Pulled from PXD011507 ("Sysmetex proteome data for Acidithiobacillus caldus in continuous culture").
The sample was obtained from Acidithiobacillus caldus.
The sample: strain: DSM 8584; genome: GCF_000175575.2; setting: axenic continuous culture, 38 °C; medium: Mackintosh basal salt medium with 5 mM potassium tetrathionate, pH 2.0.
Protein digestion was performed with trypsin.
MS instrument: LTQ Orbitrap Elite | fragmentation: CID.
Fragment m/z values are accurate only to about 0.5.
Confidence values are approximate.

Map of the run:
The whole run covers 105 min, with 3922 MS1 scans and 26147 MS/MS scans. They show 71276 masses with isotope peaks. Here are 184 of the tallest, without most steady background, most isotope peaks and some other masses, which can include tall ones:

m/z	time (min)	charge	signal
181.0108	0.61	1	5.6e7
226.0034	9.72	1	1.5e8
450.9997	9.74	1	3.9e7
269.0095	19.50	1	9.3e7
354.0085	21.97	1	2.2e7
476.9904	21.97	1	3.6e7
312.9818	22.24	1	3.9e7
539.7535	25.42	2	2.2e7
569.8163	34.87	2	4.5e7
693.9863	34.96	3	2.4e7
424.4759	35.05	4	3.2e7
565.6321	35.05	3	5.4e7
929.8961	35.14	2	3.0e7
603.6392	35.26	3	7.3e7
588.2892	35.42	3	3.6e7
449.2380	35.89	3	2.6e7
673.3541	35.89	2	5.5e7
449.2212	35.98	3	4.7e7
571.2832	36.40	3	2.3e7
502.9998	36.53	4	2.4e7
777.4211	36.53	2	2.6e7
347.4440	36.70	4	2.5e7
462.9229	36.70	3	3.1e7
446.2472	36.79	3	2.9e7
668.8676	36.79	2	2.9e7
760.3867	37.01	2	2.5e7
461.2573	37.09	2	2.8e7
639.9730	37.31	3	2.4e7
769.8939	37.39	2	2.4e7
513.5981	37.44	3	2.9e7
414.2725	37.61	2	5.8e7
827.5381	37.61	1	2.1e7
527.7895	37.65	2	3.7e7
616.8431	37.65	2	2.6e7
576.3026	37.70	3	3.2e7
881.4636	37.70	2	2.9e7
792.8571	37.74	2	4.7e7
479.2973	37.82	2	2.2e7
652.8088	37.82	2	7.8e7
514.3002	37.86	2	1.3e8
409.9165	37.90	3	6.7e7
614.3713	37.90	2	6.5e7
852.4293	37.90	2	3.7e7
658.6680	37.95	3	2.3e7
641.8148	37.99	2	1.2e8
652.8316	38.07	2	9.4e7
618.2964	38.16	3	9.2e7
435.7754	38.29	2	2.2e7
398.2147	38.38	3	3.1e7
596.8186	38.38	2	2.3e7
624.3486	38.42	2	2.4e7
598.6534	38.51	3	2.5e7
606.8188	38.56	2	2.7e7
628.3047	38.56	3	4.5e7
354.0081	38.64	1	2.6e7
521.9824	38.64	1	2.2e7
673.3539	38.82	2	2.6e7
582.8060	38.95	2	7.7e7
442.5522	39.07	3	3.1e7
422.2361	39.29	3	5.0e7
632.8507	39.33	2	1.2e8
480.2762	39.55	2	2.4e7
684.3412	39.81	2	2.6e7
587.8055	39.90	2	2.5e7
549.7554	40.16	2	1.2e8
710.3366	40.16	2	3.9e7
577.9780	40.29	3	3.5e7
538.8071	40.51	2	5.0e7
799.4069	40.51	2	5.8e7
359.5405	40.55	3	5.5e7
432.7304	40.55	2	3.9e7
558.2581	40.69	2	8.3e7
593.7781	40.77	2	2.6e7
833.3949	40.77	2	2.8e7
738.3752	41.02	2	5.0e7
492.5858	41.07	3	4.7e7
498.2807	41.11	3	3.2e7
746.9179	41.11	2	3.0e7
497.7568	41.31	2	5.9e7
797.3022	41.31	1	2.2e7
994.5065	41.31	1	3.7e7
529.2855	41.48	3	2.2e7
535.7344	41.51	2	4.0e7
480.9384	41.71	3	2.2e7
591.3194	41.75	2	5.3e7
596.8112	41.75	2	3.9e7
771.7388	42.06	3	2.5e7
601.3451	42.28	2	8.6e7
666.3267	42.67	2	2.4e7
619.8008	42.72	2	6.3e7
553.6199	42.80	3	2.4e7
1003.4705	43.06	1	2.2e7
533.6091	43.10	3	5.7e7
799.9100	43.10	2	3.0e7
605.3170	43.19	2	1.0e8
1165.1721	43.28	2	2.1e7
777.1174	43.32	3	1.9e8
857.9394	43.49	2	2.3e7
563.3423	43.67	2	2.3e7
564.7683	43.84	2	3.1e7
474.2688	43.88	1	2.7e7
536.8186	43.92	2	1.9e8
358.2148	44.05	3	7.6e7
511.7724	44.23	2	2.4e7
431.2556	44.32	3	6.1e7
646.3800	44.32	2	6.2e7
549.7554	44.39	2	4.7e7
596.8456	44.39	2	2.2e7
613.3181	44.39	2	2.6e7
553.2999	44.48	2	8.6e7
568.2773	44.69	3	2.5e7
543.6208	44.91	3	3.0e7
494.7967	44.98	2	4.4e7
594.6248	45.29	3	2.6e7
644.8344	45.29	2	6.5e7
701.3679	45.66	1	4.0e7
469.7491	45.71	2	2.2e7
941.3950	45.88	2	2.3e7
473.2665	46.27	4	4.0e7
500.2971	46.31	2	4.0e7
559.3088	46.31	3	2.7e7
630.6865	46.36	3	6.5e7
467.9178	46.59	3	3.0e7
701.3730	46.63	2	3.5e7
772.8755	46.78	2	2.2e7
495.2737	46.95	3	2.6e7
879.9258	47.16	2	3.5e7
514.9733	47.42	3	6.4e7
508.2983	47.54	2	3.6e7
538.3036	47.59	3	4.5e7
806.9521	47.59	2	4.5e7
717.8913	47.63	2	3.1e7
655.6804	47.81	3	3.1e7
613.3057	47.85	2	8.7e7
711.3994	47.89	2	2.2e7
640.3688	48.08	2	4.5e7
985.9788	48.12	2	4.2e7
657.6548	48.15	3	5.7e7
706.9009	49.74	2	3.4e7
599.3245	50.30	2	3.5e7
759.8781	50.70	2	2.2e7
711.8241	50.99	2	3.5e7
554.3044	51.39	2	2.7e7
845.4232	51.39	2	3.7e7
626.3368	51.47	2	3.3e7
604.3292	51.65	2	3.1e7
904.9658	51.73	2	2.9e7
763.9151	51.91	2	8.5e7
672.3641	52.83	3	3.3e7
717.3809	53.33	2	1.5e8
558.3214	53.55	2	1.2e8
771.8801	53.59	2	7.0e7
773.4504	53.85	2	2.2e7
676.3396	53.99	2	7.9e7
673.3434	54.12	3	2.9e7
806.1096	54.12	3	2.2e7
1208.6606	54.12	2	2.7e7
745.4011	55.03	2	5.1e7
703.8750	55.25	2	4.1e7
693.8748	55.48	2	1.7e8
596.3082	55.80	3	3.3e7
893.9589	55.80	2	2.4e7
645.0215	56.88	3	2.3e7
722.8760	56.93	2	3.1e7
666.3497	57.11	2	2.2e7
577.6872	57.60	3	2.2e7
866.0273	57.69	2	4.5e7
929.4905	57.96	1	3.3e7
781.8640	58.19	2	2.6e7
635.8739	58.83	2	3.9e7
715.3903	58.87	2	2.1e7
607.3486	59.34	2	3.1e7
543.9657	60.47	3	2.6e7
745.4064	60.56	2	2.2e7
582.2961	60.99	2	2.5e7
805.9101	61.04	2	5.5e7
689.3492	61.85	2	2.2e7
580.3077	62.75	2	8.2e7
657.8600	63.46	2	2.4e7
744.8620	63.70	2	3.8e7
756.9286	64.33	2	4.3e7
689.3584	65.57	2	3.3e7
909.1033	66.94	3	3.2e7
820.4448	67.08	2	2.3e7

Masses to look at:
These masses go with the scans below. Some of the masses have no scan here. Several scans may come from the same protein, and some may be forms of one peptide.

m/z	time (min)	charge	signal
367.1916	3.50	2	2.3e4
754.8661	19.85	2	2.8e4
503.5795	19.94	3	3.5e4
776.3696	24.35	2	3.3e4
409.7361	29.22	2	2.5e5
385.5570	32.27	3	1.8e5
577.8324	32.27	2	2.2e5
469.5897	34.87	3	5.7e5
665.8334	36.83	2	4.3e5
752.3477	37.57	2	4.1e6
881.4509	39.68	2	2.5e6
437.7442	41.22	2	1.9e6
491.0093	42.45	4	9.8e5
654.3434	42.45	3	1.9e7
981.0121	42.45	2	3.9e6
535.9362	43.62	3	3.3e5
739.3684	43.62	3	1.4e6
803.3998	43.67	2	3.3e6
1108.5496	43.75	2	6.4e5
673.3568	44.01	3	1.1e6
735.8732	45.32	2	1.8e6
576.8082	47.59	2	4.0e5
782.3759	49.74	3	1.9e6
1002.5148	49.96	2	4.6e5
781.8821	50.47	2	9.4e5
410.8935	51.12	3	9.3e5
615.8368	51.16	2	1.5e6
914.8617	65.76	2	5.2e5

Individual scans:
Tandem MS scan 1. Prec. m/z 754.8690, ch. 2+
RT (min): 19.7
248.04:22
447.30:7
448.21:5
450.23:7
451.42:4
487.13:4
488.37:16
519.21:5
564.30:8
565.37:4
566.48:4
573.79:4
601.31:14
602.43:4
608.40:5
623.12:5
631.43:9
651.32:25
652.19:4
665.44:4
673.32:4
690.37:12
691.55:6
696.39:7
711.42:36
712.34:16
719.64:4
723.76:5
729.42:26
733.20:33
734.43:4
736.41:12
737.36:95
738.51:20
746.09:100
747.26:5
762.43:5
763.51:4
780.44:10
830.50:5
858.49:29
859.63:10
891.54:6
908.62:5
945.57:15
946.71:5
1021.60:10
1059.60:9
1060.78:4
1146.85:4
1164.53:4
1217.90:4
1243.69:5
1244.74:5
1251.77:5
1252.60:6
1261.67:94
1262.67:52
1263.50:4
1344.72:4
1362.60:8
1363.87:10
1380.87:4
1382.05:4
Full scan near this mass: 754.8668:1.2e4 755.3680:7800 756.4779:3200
Best match: TRTELQESNSDTK [almost certain, 99%]
Ion assignments:
ion	m/z
prec-18(2+)	746.09
b(11)	1261.67
b(11) M+1	1262.67
b(6)-18	711.42
b(7)	858.49
b(6)	729.42
y(6)	651.32
y(2)	248.04
b(4)	488.37
b(6)-18 M+1	712.34
b(8)	945.57
b(5)	601.31
b(7) M+1	859.63
y(7)	780.44
y(9)	1021.60
b(11)(2+)	631.43
b(9)	1059.60
y(5)	564.30
b(12)	1362.60
y(4)	450.23
y(8)-17	891.54
y(11)	1251.77
b(11)-17	1244.74
b(11)-18	1243.69
y(8)	908.62
a(7)	830.50
b(8) M+1	946.71
y(7)-18	762.43
b(12)-18	1344.72
b(9) M+1	1060.78
b(5) M+1	602.43
y(6) M+1	652.19

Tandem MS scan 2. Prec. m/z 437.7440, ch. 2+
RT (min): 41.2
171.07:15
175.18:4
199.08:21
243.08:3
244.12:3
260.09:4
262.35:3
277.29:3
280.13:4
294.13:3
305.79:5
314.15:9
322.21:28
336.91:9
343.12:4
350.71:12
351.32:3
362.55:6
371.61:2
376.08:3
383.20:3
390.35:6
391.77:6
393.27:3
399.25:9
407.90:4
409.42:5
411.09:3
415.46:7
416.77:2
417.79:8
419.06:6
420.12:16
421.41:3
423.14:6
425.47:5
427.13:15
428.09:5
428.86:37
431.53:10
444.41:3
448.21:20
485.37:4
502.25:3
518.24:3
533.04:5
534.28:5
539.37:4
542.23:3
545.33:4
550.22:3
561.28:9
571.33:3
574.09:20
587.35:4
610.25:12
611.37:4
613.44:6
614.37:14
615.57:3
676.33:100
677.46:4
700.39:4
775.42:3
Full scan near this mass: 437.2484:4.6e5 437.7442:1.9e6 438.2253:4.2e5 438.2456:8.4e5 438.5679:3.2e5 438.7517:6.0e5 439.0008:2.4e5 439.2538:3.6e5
Best match: VVDIWSR [almost certain, 99%]
Ion assignments:
ion	m/z
y(5)	676.33
prec-18(2+)	428.86
b(2)	199.08
y(3)	448.21
b(4)	427.13
a(2)	171.07
y(4)	561.28
a(4)	399.25
b(3)	314.15
b(5)	613.44
b(4) M+1	428.09
b(6)	700.39
y(5) M+1	677.46
y(1)	175.18
y(2)-18	244.12
y(6)	775.42

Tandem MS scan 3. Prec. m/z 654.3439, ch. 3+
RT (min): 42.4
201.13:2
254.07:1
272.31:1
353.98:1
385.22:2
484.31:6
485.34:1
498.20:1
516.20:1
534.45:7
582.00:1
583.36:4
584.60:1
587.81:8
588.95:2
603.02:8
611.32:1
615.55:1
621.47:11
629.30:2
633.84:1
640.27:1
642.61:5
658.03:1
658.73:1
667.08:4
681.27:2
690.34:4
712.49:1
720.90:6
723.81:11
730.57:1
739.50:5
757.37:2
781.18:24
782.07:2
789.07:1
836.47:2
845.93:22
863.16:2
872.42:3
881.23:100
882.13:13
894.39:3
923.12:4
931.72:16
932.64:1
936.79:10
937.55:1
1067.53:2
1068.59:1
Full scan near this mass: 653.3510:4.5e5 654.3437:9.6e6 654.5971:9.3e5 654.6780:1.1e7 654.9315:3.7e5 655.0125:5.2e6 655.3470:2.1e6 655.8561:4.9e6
Best match: VTAEDIQHPNSGEVVIPR [almost certain, 99%]
Ion assignments:
ion	m/z
y(16)(2+)	881.23
y(14)(2+)	781.18
y(17)(2+)	931.72
y(13)(2+)	723.81
y(17)(3+)	621.47
b(11)-18(2+) or y(16)(3+)	587.81
y(11)(2+)	603.02
y(10)(2+)	534.45
y(4)	484.31
y(12)(2+)	667.08
y(5)	583.36
b(8)	894.39
b(6)	629.30
y(10)	1067.53
y(10) M+1	1068.59
y(4) M+1	485.34

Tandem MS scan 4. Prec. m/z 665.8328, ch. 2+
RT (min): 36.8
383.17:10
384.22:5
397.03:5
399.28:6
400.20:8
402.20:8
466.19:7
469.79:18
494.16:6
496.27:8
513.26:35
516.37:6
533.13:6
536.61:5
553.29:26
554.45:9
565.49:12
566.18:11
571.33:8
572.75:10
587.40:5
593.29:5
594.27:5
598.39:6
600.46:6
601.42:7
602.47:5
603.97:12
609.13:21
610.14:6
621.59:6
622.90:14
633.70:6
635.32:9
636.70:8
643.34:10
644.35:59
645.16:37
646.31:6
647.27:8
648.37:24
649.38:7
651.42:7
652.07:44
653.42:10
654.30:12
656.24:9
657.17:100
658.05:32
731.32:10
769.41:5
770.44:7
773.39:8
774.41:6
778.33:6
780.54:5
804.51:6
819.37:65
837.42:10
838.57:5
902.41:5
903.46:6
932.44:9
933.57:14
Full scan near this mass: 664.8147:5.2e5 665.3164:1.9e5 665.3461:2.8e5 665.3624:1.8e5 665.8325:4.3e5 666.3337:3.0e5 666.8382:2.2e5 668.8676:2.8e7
Best match: (carb)-AYDTGQVGLHAR [highly likely, 85%] or another sequence or form [less likely, 15%]
Ion assignments:
ion	m/z
prec-18(2+)	657.17
y(6)	652.07
y(5)	553.29
y(9)(2+)	469.79
y(8)	837.42
y(3)	383.17
y(5) M+1	554.45
y(6)-17	635.32
y(4)	496.27
a(4)	466.19
b(4)	494.16
b(7)	778.33
b(5)-18	533.13
y(7)	780.54
y(8) M+1	838.57

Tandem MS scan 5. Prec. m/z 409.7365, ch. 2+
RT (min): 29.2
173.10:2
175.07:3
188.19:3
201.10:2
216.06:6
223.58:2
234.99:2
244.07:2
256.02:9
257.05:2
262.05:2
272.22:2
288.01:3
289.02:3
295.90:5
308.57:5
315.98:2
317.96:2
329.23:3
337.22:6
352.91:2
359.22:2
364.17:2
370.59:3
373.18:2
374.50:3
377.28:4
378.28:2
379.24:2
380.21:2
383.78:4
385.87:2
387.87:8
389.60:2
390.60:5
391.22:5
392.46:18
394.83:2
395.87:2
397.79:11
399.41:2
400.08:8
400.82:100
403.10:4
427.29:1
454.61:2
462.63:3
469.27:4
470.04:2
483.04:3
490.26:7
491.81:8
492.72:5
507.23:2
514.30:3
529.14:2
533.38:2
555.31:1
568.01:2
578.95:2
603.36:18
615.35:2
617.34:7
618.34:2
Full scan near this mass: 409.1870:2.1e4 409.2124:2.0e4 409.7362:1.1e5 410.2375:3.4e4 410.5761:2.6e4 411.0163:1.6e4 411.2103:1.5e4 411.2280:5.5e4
Best match: NTLLTEK [less likely, 30%] or another sequence or form [more likely than not, 70%]
Ion assignments:
ion	m/z
prec-18(2+)	400.82
y(5)	603.36
y(4)	490.26
b(2)	216.06
y(3)	377.28
b(3)	329.23
a(2)	188.19

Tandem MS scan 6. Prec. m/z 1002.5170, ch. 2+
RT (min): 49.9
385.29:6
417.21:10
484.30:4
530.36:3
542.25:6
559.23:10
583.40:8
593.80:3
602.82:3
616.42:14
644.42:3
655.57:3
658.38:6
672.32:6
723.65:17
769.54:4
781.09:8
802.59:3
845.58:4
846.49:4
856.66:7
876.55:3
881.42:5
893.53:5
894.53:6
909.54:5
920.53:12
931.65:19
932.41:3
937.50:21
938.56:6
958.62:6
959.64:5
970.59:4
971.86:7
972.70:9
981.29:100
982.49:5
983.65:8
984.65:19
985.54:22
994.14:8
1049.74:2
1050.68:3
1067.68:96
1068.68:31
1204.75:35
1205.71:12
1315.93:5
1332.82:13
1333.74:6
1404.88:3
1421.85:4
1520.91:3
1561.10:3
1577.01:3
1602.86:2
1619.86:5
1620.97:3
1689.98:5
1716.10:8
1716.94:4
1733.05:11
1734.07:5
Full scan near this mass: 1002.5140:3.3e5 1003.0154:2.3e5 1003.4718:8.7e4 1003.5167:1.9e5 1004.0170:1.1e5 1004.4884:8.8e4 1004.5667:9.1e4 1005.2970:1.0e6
Against scan 3, this peptide measures about 43.01 Da heavier. The peaks in common include scan 3's y(4), y(5), y(10), y(11)(2+), y(13)(2+), y(14)(2+) and y(17)(2+). Moved by the same mass: that scan's b(6) to 672.32, b(8) to 937.50.
Best match: (carb)-VTAEDIQHPNSGEVVIPR [highly likely, 85%] or another sequence or form [less likely, 15%]
Ion assignments:
ion	m/z
y(10)	1067.68
y(11)	1204.75
y(10) M+1	1068.68
b(8)	937.50
y(17)(2+)	931.65
y(13)(2+)	723.65
y(12)	1332.82
b(8)-17	920.53
y(11) M+1	1205.71
b(16)	1733.05
b(5)	559.23
y(14)(2+)	781.09
b(16)-17	1716.10
y(5)	583.40
y(8)	856.66
y(3)	385.29
b(8) M+1	938.56
y(12) M+1	1333.74
b(6)	672.32
a(8)	909.54
b(16) M+1	1734.07
y(15)	1689.98
b(15)	1619.86
y(4)	484.30
b(16)-17 M+1	1716.94
b(13)	1421.85
y(7)	769.54
y(9)	970.59
y(15)(2+)	845.58
b(14)	1520.91
y(11)(2+)	602.82
b(15) M+1	1620.97
y(14)	1561.10
y(10)-17	1050.68
a(6)	644.42
b(13)-17	1404.88
y(10)-18	1049.74
b(15)-17	1602.86

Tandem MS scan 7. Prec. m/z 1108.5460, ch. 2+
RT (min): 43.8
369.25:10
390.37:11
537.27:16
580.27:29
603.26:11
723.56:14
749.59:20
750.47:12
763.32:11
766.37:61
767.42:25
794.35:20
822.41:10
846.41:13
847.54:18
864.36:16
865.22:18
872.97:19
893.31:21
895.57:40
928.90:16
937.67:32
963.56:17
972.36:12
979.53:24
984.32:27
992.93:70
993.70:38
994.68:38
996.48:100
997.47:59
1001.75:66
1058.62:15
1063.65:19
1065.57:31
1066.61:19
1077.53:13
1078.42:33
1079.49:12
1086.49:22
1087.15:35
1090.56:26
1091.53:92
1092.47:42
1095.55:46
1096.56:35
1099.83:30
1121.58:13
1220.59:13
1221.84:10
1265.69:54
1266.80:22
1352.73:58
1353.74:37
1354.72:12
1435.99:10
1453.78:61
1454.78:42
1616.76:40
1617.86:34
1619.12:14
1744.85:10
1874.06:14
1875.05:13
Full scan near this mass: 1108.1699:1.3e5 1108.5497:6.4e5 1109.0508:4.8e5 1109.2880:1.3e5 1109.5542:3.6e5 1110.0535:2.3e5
Best match: TIQEQYTSGLVTEGERYNK [almost certain, 99%]
Ion assignments:
ion	m/z
y(8)	996.48
y(17)(2+)	1001.75
y(6)	766.37
y(13)	1453.78
y(8) M+1	997.47
y(12)	1352.73
y(11)	1265.69
y(9)	1095.55
y(13) M+1	1454.78
y(7)	895.57
y(14)	1616.76
y(12) M+1	1353.74
y(9) M+1	1096.56
y(14) M+1	1617.86
y(16)(2+)	937.67
prec-18(2+)	1099.83
y(4)	580.27
y(6) M+1	767.42
y(8)-17	979.53
y(11) M+1	1266.80
y(15)(2+)	872.97
b(7)-17	847.54
b(7)	864.36
y(16)	1874.06
b(10)	1121.58
y(9)-18	1077.53
y(16) M+1	1875.05
b(7)-18	846.41
b(11)	1220.59
b(6)	763.32
y(15)	1744.85

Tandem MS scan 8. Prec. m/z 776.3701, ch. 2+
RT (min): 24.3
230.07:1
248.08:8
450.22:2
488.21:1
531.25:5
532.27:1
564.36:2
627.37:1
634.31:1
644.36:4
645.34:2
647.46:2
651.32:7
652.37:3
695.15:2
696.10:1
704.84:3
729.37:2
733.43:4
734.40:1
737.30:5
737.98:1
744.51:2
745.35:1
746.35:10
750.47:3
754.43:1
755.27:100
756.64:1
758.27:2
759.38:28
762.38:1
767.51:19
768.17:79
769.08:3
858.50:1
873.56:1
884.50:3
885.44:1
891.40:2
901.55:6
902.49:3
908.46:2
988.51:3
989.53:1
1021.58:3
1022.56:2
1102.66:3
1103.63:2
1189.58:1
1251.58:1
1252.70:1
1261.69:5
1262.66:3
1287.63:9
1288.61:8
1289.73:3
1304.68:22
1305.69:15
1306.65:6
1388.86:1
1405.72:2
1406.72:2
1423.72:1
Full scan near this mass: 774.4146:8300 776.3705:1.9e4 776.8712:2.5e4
Against scan 1, the neutral mass is about 43.00 Da heavier. Shared peaks include scan 1's y(2), y(5), y(6) and y(9). Moved by the same mass: scan 1's b(4) to 531.25, b(5) to 644.36, b(7) to 901.55, b(8) to 988.51, b(9) to 1102.66.
Best match: (carb)-TRTELQESNSDTK [highly likely, 85%] or another sequence or form [less likely, 15%]
Ion assignments:
ion	m/z
b(6)-17	755.27
b(11)	1304.68
prec-18(2+)	767.51
b(11) M+1	1305.69
b(11)-17	1287.63
y(2)	248.08
b(11)-17 M+1	1288.61
y(6)	651.32
b(7)	901.55
b(4)	531.25
b(5)	644.36
y(9)	1021.58
b(8)	988.51
b(7) M+1	902.49
y(6) M+1	652.37
b(9)	1102.66
b(7)-17	884.50
b(12)	1405.72
y(9) M+1	1022.56
a(6)	744.51
b(12) M+1	1406.72
y(5)	564.36
b(9) M+1	1103.63
b(5) M+1	645.34
b(8) M+1	989.53
b(7)-17 M+1	885.44
b(4) M+1	532.27

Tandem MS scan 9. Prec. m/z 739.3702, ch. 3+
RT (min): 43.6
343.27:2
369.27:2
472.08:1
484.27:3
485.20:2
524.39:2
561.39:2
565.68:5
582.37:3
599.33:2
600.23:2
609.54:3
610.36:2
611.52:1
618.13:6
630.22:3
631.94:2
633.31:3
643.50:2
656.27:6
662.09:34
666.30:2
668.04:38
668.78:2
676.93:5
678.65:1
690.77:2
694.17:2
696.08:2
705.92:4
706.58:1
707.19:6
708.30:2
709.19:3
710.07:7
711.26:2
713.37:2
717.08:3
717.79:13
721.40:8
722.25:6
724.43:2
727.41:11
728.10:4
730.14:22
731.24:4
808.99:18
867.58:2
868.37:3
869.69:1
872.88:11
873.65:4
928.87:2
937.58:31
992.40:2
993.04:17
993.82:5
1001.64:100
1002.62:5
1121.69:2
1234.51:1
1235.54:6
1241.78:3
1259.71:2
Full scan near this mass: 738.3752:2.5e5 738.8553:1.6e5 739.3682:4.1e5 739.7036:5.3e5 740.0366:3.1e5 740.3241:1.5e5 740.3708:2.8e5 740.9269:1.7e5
The same neutral mass as scan 7, in a different charge state and at about the same time. Shared peaks include that scan's b(10), y(15)(2+), y(16)(2+) and y(17)(2+).
Best match: TIQEQYTSGLVTEGERYNK [almost certain, 99%]
Ion assignments:
ion	m/z
y(17)(2+)	1001.64
y(17)(3+) or y(12)-18(2+)	668.04
y(16)(2+)	937.58
y(14)(2+)	808.99
y(13)(2+)	727.41
y(15)(2+)	872.88
y(12)(2+)	676.93
y(11)(2+)	633.31
b(10)	1121.69
b(10)(2+)	561.39

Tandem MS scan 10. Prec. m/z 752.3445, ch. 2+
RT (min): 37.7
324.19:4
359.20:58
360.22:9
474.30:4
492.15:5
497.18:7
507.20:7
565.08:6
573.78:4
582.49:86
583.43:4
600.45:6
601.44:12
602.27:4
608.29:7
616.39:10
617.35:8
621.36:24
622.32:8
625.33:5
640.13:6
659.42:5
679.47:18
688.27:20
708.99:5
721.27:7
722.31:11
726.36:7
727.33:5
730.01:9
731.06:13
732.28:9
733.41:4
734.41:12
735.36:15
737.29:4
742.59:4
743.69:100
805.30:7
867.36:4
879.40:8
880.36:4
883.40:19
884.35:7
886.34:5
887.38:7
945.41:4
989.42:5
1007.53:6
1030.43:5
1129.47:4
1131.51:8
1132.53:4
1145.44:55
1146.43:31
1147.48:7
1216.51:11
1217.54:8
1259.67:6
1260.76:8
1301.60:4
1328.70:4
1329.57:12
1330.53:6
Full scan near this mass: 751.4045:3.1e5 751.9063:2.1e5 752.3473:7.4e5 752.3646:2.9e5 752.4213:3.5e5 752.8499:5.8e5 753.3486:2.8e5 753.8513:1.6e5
Best match: (pyro)-QNDRQEEFDAIR [almost certain, 99%]
Ion assignments:
ion	m/z
prec-18(2+)	743.69
y(9)(2+)	582.49
y(3)	359.20
b(9)	1145.44
b(9) M+1	1146.43
y(5)	621.36
b(7)	883.40
b(11)	1329.57
b(10)	1216.51
y(3) M+1	360.22
y(5) M+1	622.32
y(7)	879.40
b(10) M+1	1217.54
b(7) M+1	884.35
b(5)-17	608.29
b(4)	497.18
a(6)	726.36
b(11) M+1	1330.53
y(8)	1007.53
b(5)	625.33
b(8)	1030.43
y(8)-18	989.42
b(3)-17	324.19
y(7) M+1	880.36
y(4)	474.30
b(6)-17	737.29
a(11)	1301.60

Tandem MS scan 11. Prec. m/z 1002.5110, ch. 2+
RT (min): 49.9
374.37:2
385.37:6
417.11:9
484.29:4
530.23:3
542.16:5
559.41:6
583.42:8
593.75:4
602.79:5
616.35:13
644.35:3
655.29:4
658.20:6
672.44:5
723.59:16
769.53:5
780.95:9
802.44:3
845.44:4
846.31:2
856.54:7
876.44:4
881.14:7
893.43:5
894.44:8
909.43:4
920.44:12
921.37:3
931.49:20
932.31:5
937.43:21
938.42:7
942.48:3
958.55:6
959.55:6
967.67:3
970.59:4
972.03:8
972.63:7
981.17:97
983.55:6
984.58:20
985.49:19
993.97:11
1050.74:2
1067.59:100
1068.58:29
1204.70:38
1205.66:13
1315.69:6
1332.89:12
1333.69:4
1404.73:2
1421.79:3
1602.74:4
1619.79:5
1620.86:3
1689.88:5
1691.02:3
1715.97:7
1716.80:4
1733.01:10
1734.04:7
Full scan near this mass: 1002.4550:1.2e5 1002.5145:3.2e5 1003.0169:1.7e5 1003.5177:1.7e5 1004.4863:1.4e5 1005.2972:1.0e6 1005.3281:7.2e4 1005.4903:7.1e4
The same precursor as scan 6 and at about the same time. The peaks in common include scan 6's y(11), y(11)(2+), y(12), y(13)(2+), y(14)(2+), y(15), y(15)(2+) and y(17)(2+).
Best match: (carb)-VTAEDIQHPNSGEVVIPR [more likely than not, 80%] or another sequence or form [less likely, 20%]
Ion assignments:
ion	m/z
y(10)	1067.59
y(11)	1204.70
y(10) M+1	1068.58
b(8)	937.43
y(17)(2+)	931.49
y(13)(2+)	723.59
y(11) M+1	1205.66
y(12)	1332.89
b(8)-17	920.44
b(16)	1733.01
y(14)(2+)	780.95
y(5)	583.42
b(16)-17	1715.97
b(8) M+1	938.42
y(8)	856.54
y(16)(2+)	881.14
b(16) M+1	1734.04
y(3)	385.37
b(5)	559.41
y(12)-17	1315.69
b(6)	672.44
y(15)	1689.88
y(7)	769.53
y(11)(2+)	602.79
b(15)	1619.79
y(12) M+1	1333.69
a(8)	909.43
y(4)	484.29
b(6)-17	655.29
y(9)	970.59
y(15)(2+)	845.44
b(16)-17 M+1	1716.80
b(15)-17	1602.74
b(8)-17 M+1	921.37
b(15) M+1	1620.86
b(13)	1421.79
y(15) M+1	1691.02
a(6)	644.35
b(13)-17	1404.73

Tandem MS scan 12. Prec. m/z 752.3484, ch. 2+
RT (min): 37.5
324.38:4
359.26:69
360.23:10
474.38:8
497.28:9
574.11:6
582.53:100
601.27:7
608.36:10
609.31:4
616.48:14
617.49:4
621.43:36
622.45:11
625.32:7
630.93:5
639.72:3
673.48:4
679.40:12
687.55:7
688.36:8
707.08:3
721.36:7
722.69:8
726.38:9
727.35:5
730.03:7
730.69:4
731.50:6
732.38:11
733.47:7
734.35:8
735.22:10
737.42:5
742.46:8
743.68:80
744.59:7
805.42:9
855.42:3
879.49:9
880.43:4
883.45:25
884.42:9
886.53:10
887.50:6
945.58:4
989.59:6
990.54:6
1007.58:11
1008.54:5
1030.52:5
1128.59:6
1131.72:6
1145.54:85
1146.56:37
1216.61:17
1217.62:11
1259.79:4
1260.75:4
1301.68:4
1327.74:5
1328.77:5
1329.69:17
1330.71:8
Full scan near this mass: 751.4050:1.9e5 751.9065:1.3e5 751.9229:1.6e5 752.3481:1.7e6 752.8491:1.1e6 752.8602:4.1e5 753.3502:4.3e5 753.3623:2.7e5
The same precursor as scan 10 and at about the same time. Shared peaks include scan 10's b(10), b(11), y(3), y(4), y(5), y(7), y(8) and y(9)(2+).
Best match: (pyro)-QNDRQEEFDAIR [almost certain, 99%]
Ion assignments:
ion	m/z
y(9)(2+)	582.53
b(9)	1145.54
prec-18(2+)	743.68
y(3)	359.26
b(9) M+1	1146.56
y(5)	621.43
b(7)	883.45
b(10)	1216.61
b(11)	1329.69
b(10) M+1	1217.62
y(6)-18	732.38
y(5) M+1	622.45
y(8)	1007.58
b(5)-17	608.36
y(3) M+1	360.23
b(7) M+1	884.42
a(6)	726.38
y(7)	879.49
b(4)	497.28
y(4)	474.38
b(11) M+1	1330.71
b(5)	625.32
b(9)-17	1128.59
y(8)-17	990.54
y(8)-18	989.59
b(8)	1030.52
b(6)-17	737.42
y(8) M+1	1008.54
a(11)	1301.68
y(7) M+1	880.43
b(5)-17 M+1	609.31
a(7)	855.42

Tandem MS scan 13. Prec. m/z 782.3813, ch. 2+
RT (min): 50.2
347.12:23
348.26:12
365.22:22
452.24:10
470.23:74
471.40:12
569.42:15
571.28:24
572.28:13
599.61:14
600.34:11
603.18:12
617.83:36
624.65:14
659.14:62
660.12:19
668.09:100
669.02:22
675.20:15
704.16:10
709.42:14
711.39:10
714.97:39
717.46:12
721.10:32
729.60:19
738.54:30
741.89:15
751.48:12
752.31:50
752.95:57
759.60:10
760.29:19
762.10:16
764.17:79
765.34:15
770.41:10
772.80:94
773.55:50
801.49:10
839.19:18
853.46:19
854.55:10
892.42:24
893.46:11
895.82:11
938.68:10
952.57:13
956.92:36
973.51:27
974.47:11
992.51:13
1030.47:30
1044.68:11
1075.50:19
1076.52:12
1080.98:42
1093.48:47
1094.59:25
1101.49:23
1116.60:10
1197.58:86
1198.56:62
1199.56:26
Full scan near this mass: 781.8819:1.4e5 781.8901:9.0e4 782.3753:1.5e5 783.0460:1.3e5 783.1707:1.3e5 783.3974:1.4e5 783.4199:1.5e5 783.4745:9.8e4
Best match: GGISFGAGDMVTPPEK with an M+1 precursor [almost certain, 99%]
Ion assignments:
ion	m/z
prec-18(2+)	772.80
y(4)	470.23
b(12)	1093.48
y(9)	973.51
b(12) M+1	1094.59
y(5)	571.28
y(11)	1101.49
b(12)-18	1075.50
b(11)	992.51
y(4) M+1	471.40
b(12)-18 M+1	1076.52
y(9) M+1	974.47
y(4)-18	452.24
y(7)	801.49

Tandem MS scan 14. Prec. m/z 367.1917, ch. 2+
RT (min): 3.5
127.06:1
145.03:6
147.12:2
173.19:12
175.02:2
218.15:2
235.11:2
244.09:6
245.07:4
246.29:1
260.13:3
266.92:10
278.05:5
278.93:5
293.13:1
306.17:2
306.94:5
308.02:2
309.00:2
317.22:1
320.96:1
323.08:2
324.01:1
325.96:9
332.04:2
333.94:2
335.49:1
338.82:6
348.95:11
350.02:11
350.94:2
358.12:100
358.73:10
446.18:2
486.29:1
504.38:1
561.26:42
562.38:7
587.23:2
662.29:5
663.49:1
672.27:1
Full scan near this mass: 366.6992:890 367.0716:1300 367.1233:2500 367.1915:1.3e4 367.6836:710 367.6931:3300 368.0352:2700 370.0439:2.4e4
Best match: ATDEVAK [almost certain, 99%]
Ion assignments:
ion	m/z
prec-18(2+)	358.12
y(5)	561.26
b(2)	173.19
y(5) M+1	562.38
a(2)	145.03
y(6)	662.29
a(3)	260.13
y(6) M+1	663.49

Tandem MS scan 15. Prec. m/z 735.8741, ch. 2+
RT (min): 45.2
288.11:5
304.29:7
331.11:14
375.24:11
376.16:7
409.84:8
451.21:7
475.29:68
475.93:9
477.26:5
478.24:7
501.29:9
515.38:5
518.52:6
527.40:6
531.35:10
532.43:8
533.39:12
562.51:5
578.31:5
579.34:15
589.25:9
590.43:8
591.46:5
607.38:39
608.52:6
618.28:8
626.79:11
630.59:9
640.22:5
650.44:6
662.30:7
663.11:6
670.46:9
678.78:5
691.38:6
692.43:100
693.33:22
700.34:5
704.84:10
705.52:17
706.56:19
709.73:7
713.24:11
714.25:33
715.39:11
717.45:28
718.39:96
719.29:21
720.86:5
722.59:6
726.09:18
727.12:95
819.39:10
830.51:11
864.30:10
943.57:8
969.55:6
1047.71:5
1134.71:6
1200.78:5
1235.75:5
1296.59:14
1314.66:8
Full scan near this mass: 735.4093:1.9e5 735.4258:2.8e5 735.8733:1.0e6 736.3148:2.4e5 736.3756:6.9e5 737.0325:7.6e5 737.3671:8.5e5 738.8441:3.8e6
Best match: FATSDLNDLYRR [almost certain, 98%]
Ion assignments:
ion	m/z
prec-18(2+)	727.12
y(7)(2+)	475.29
y(4)	607.38
b(11)	1296.59
y(2)	331.11
y(10)(2+)	626.79
y(6)-17	819.39
b(8)	864.30
y(4)-18	589.25
y(6)-18(2+)	409.84
y(11)(2+)	662.30
y(4) M+1	608.52
y(5)	722.59
y(3)-17	477.26

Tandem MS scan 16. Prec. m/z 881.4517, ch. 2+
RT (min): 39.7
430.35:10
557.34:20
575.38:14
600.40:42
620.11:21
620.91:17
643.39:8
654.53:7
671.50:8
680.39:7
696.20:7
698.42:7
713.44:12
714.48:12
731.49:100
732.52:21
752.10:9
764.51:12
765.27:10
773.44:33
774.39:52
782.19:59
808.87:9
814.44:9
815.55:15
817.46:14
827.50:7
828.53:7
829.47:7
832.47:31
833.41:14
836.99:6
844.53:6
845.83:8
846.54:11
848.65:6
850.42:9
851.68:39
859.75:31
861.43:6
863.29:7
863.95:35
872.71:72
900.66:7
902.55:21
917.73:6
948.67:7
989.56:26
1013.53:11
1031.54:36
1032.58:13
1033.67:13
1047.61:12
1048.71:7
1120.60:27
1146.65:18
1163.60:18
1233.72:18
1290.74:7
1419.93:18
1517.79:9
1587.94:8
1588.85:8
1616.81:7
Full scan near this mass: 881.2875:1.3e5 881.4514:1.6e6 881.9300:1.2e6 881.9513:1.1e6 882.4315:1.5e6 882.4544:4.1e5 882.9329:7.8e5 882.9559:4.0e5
Best match: AGAPGTGSVFADTAEVRR [almost certain, 99%]
Ion assignments:
ion	m/z
y(6)	731.49
prec-18(2+)	872.71
y(15)(2+)	782.19
b(12)	1031.54
y(6) M+1	732.52
y(11)-17	1233.72
y(10)-17	1146.65
y(10)	1163.60
y(16)(2+) or a(10)	817.46
b(12) M+1	1032.58
y(6)-18	713.44
y(9)-17	1047.61
y(7)	846.54
b(12)-18	1013.53
y(3)	430.35
b(17) M+1	1588.85
b(17)	1587.94
y(12)(2+)	654.53
y(16)-17	1616.81
b(10)-18	827.50
b(9)-18	680.39
y(12)-17	1290.74
y(8)-17	900.66
b(9)	698.42
y(9)-17 M+1	1048.71
y(17)-18(2+)	836.99
y(8)	917.73

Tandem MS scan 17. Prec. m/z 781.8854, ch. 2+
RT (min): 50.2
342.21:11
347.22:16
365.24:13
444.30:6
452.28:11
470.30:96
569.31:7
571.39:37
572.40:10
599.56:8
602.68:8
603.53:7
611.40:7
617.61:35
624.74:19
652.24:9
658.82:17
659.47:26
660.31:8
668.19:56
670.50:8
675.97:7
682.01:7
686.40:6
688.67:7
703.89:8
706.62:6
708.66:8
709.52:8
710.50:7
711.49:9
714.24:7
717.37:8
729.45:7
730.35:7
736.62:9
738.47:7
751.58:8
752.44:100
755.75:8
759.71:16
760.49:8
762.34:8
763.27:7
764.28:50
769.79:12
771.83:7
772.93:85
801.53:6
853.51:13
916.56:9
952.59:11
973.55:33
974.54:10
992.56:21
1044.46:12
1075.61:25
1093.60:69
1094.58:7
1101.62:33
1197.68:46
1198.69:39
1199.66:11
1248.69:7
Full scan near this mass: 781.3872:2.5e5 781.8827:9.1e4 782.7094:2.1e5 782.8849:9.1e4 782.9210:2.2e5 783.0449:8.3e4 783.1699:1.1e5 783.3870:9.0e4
Best match: GGISFGAGDMVTPPEK [almost certain, 99%]
Ion assignments:
ion	m/z
y(4)	470.30
prec-18(2+)	772.93
b(12)	1093.60
y(5)	571.39
y(11)	1101.62
y(9)	973.55
y(13)-18(2+)	659.47
b(12)-18	1075.61
b(11)	992.56
y(10)	1044.46
y(4)-18	452.28
y(8)	916.56
y(6)	670.50
b(9)	762.34
y(12)	1248.69
b(12) M+1	1094.58
y(7)	801.53
b(5)-18	444.30

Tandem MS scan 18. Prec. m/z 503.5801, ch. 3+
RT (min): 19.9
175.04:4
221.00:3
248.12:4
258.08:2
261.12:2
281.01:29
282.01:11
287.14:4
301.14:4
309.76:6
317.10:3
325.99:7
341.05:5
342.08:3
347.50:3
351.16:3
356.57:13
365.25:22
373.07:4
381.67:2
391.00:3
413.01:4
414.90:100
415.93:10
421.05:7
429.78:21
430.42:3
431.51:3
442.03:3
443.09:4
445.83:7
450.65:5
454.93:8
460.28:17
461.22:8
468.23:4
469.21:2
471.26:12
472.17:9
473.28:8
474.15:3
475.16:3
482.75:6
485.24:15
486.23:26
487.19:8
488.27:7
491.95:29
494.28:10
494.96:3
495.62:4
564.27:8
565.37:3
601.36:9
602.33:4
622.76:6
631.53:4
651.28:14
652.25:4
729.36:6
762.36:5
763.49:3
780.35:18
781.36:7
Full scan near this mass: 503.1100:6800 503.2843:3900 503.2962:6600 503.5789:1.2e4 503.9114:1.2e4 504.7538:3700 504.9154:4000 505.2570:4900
The same neutral mass as scan 1, in a different charge state and at about the same time. The peaks in common include scan 1's b(5), b(6), y(2), y(5), y(6) and y(7).
Best match: TRTELQESNSDTK [almost certain, 99%]
Ion assignments:
ion	m/z
b(6)(2+)	365.25
b(7)(2+)	429.78
y(7)	780.35
a(4)	460.28
y(6)	651.28
b(4)-17	471.26
b(5)	601.36
y(5)	564.27
y(7) M+1	781.36
b(6)	729.36
y(6) M+1	652.25
y(2)	248.12
b(5) M+1	602.33
y(5) M+1	565.37
b(2)	258.08

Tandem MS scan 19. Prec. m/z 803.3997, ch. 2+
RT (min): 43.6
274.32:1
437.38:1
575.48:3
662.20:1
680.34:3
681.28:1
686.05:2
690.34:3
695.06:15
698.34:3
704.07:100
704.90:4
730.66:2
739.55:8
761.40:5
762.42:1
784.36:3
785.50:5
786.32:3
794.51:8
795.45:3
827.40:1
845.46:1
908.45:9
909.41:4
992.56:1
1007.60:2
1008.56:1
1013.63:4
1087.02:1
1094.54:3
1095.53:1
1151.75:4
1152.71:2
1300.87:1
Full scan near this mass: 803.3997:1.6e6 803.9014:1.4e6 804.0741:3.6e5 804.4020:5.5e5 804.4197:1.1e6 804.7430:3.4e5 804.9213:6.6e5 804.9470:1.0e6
Relative to scan 16, this peptide measures about 156.10 Da lighter. Shared peaks include scan 16's b(9). Moved by the same mass, divided by the ion's charge: scan 16's y(6) to 575.48 (y(5) here), y(7) to 690.34 (y(6) here), y(8) to 761.40 (y(7) here), y(10) to 1007.60 (y(9) here), y(15)(2+) to 704.07 (y(14)(2+) here).
Best match: AGAPGTGSVFADTAEVR [almost certain, 99%]
Ion assignments:
ion	m/z
y(14)(2+)	704.07
y(14)-18(2+)	695.06
y(8)	908.45
y(15)(2+)	739.55
prec-18(2+)	794.51
y(7)	761.40
b(12)-18	1013.63
y(11)	1151.75
y(8) M+1	909.41
y(6)	690.34
b(9)	698.34
y(5)	575.48
y(10)	1094.54
b(9)-18	680.34
y(9)	1007.60
y(11) M+1	1152.71
b(10)	845.46
y(7) M+1	762.42
b(10)-18	827.40
b(9)-18 M+1	681.28
y(10) M+1	1095.53
y(9) M+1	1008.56

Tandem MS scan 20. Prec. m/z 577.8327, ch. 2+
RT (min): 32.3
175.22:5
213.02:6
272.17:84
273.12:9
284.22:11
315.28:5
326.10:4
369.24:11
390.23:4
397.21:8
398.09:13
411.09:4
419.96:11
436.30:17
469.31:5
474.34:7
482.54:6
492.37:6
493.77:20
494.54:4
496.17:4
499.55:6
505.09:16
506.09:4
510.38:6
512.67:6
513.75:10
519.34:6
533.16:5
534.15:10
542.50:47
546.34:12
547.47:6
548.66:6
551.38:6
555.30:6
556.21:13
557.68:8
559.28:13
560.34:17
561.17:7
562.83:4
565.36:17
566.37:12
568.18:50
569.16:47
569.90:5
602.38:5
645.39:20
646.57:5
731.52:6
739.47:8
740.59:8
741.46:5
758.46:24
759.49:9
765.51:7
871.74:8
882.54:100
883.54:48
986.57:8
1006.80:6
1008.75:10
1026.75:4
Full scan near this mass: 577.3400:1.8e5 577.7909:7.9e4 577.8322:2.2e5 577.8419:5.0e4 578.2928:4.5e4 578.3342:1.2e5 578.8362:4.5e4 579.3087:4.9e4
Best match: APDIIVRNEK [almost certain, 99%]
Ion assignments:
ion	m/z
y(9)(2+)	542.50
y(6)	758.46
y(5)	645.39
y(8)(2+)	493.77
y(7)(2+)	436.30
b(9)(2+)	505.09
y(4)	546.34
a(4)	369.24
b(3)	284.22
y(6) M+1	759.49
y(7)	871.74
b(4)	397.21
y(8)	986.57
b(7)	765.51
b(5)	510.38
b(5)-18	492.37
y(5) M+1	646.57
y(3)	390.23

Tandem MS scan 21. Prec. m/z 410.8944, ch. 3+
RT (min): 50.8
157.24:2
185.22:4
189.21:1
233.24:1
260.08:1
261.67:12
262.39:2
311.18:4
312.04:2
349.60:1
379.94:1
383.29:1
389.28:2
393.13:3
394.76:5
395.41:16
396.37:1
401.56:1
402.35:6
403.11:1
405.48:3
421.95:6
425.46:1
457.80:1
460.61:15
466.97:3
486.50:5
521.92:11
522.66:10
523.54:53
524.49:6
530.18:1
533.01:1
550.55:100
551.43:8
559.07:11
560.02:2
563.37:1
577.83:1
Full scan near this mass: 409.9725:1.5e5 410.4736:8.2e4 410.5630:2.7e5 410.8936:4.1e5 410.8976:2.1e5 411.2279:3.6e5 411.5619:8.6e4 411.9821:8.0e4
Best match: MGAEGIRDLLR [almost certain, 99%]
Ion assignments:
ion	m/z
y(10)(2+)	550.55
y(9)(2+)	521.92
y(7)(2+)	421.95
y(8)(2+)	486.50
y(1)-18	157.24

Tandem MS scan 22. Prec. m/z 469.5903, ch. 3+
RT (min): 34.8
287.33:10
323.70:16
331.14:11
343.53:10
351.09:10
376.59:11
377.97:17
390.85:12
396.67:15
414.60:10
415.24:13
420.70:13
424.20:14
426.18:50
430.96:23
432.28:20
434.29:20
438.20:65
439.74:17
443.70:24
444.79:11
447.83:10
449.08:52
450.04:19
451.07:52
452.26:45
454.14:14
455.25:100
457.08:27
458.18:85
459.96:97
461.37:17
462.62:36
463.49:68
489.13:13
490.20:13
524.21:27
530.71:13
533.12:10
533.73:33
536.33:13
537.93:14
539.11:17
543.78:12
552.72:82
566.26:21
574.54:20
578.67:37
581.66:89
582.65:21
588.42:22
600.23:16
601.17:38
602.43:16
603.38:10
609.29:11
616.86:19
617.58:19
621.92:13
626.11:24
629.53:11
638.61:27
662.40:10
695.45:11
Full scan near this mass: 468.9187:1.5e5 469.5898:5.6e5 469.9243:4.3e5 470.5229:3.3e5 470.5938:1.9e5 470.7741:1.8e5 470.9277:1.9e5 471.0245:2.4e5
Best match: FRGERVETTVGR [almost certain, 99%]
Ion assignments:
ion	m/z
y(10)(2+)	552.72
b(7)(2+)	438.20
b(10)(2+)	588.42
y(4)	432.28
b(11)(2+)	616.86
y(3)	331.14
y(6)	662.40

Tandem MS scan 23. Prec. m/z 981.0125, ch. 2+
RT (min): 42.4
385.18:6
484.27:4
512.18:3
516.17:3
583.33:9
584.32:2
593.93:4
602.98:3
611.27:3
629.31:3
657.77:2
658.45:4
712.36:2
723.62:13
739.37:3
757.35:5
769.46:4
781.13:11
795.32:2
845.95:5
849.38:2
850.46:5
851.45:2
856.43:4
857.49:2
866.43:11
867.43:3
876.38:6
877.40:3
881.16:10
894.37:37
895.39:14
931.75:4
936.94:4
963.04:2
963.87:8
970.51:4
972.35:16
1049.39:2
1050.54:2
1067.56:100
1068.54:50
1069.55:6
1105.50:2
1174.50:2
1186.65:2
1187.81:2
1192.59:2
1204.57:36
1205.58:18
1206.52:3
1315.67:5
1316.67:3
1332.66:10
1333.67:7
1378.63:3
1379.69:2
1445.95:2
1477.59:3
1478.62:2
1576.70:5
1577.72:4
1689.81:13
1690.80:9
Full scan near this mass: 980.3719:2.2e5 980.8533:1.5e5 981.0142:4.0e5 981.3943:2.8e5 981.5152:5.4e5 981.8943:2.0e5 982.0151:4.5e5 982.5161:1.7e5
Same neutral mass as scan 3, at another charge and at about the same time. Recurring here: that scan's b(8), y(4), y(5), y(10), y(11)(2+), y(13)(2+), y(14)(2+) and y(16)(2+).
Best match: VTAEDIQHPNSGEVVIPR [almost certain, 99%]
Ion assignments:
ion	m/z
y(10)	1067.56
y(10) M+1	1068.54
b(8)	894.37
y(11)	1204.57
y(11) M+1	1205.58
b(8) M+1	895.39
y(13)(2+)	723.62
y(15) or b(16)	1689.81
y(14)(2+)	781.13
a(8)	866.43
y(16)(2+)	881.16
y(12)	1332.66
y(5)	583.33
y(12) M+1	1333.67
b(8)-18	876.38
y(3)	385.18
b(7)	757.35
y(12)-17	1315.67
b(15)	1576.70
b(15) M+1	1577.72
y(7)	769.46
y(8)	856.43
y(9)	970.51
y(4)	484.27
b(6)	629.31
b(13)	1378.63
b(7)-18	739.37
y(12)-17 M+1	1316.67
y(11)(2+)	602.98
b(5)	516.17
b(6)-18	611.27
b(14)	1477.59
y(5) M+1	584.32
y(11)-18	1186.65
y(10)-17	1050.54
b(14) M+1	1478.62
b(11)	1192.59
b(13) M+1	1379.69
b(10)	1105.50
y(8) M+1	857.49
y(6)	712.36
b(11)-18	1174.50
y(11)-18 M+1	1187.81

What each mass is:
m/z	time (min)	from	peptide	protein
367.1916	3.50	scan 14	ATDEVAK	rpoC
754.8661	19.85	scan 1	TRTELQESNSDTK	rpoC
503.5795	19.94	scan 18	TRTELQESNSDTK	rpoC
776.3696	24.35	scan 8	(carb)-TRTELQESNSDTK	rpoC
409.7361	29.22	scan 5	NTLLTEK (only a guess)	rpoC, if the peptide is right
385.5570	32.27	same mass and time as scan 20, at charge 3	APDIIVRNEK	rpoC
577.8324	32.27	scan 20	APDIIVRNEK	rpoC
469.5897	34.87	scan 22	FRGERVETTVGR	rpoC
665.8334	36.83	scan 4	(carb)-AYDTGQVGLHAR	rpoC
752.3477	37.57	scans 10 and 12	(pyro)-QNDRQEEFDAIR	rpoC
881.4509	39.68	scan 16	AGAPGTGSVFADTAEVRR	rpoC
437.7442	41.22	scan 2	VVDIWSR	rpoC
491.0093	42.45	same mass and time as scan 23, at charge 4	VTAEDIQHPNSGEVVIPR	rpoC
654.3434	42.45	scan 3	VTAEDIQHPNSGEVVIPR	rpoC
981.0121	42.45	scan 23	VTAEDIQHPNSGEVVIPR	rpoC
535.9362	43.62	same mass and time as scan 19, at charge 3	AGAPGTGSVFADTAEVR	rpoC
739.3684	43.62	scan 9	TIQEQYTSGLVTEGERYNK	rpoC
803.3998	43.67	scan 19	AGAPGTGSVFADTAEVR	rpoC
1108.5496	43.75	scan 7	TIQEQYTSGLVTEGERYNK	rpoC
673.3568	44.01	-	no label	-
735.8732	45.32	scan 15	FATSDLNDLYRR	rpoC
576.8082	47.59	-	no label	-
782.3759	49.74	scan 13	GGISFGAGDMVTPPEK with an M+1 precursor	rpoC
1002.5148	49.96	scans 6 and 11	(carb)-VTAEDIQHPNSGEVVIPR	rpoC
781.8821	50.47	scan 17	GGISFGAGDMVTPPEK	rpoC
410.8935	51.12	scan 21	MGAEGIRDLLR	rpoC
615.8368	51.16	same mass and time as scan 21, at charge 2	MGAEGIRDLLR	rpoC
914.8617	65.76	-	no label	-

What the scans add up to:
- Scans 1, 2, 3, 4, 6, 7, 8, 9, 10, 12, 13, 14, 15, 16, 17, 18, 19, 20, 21, 22 and 23: 14 peptides of DNA-directed RNA polymerase subunit beta' (rpoC, A0A1E7YXM4). These scans cover residues 10-21, 180-190, 201-213, 260-271, 287-296, 518-547, 552-563, 622-637, 650-682 and 830-847 of its 1382 residues. Scans 5 and 11 may belong here too.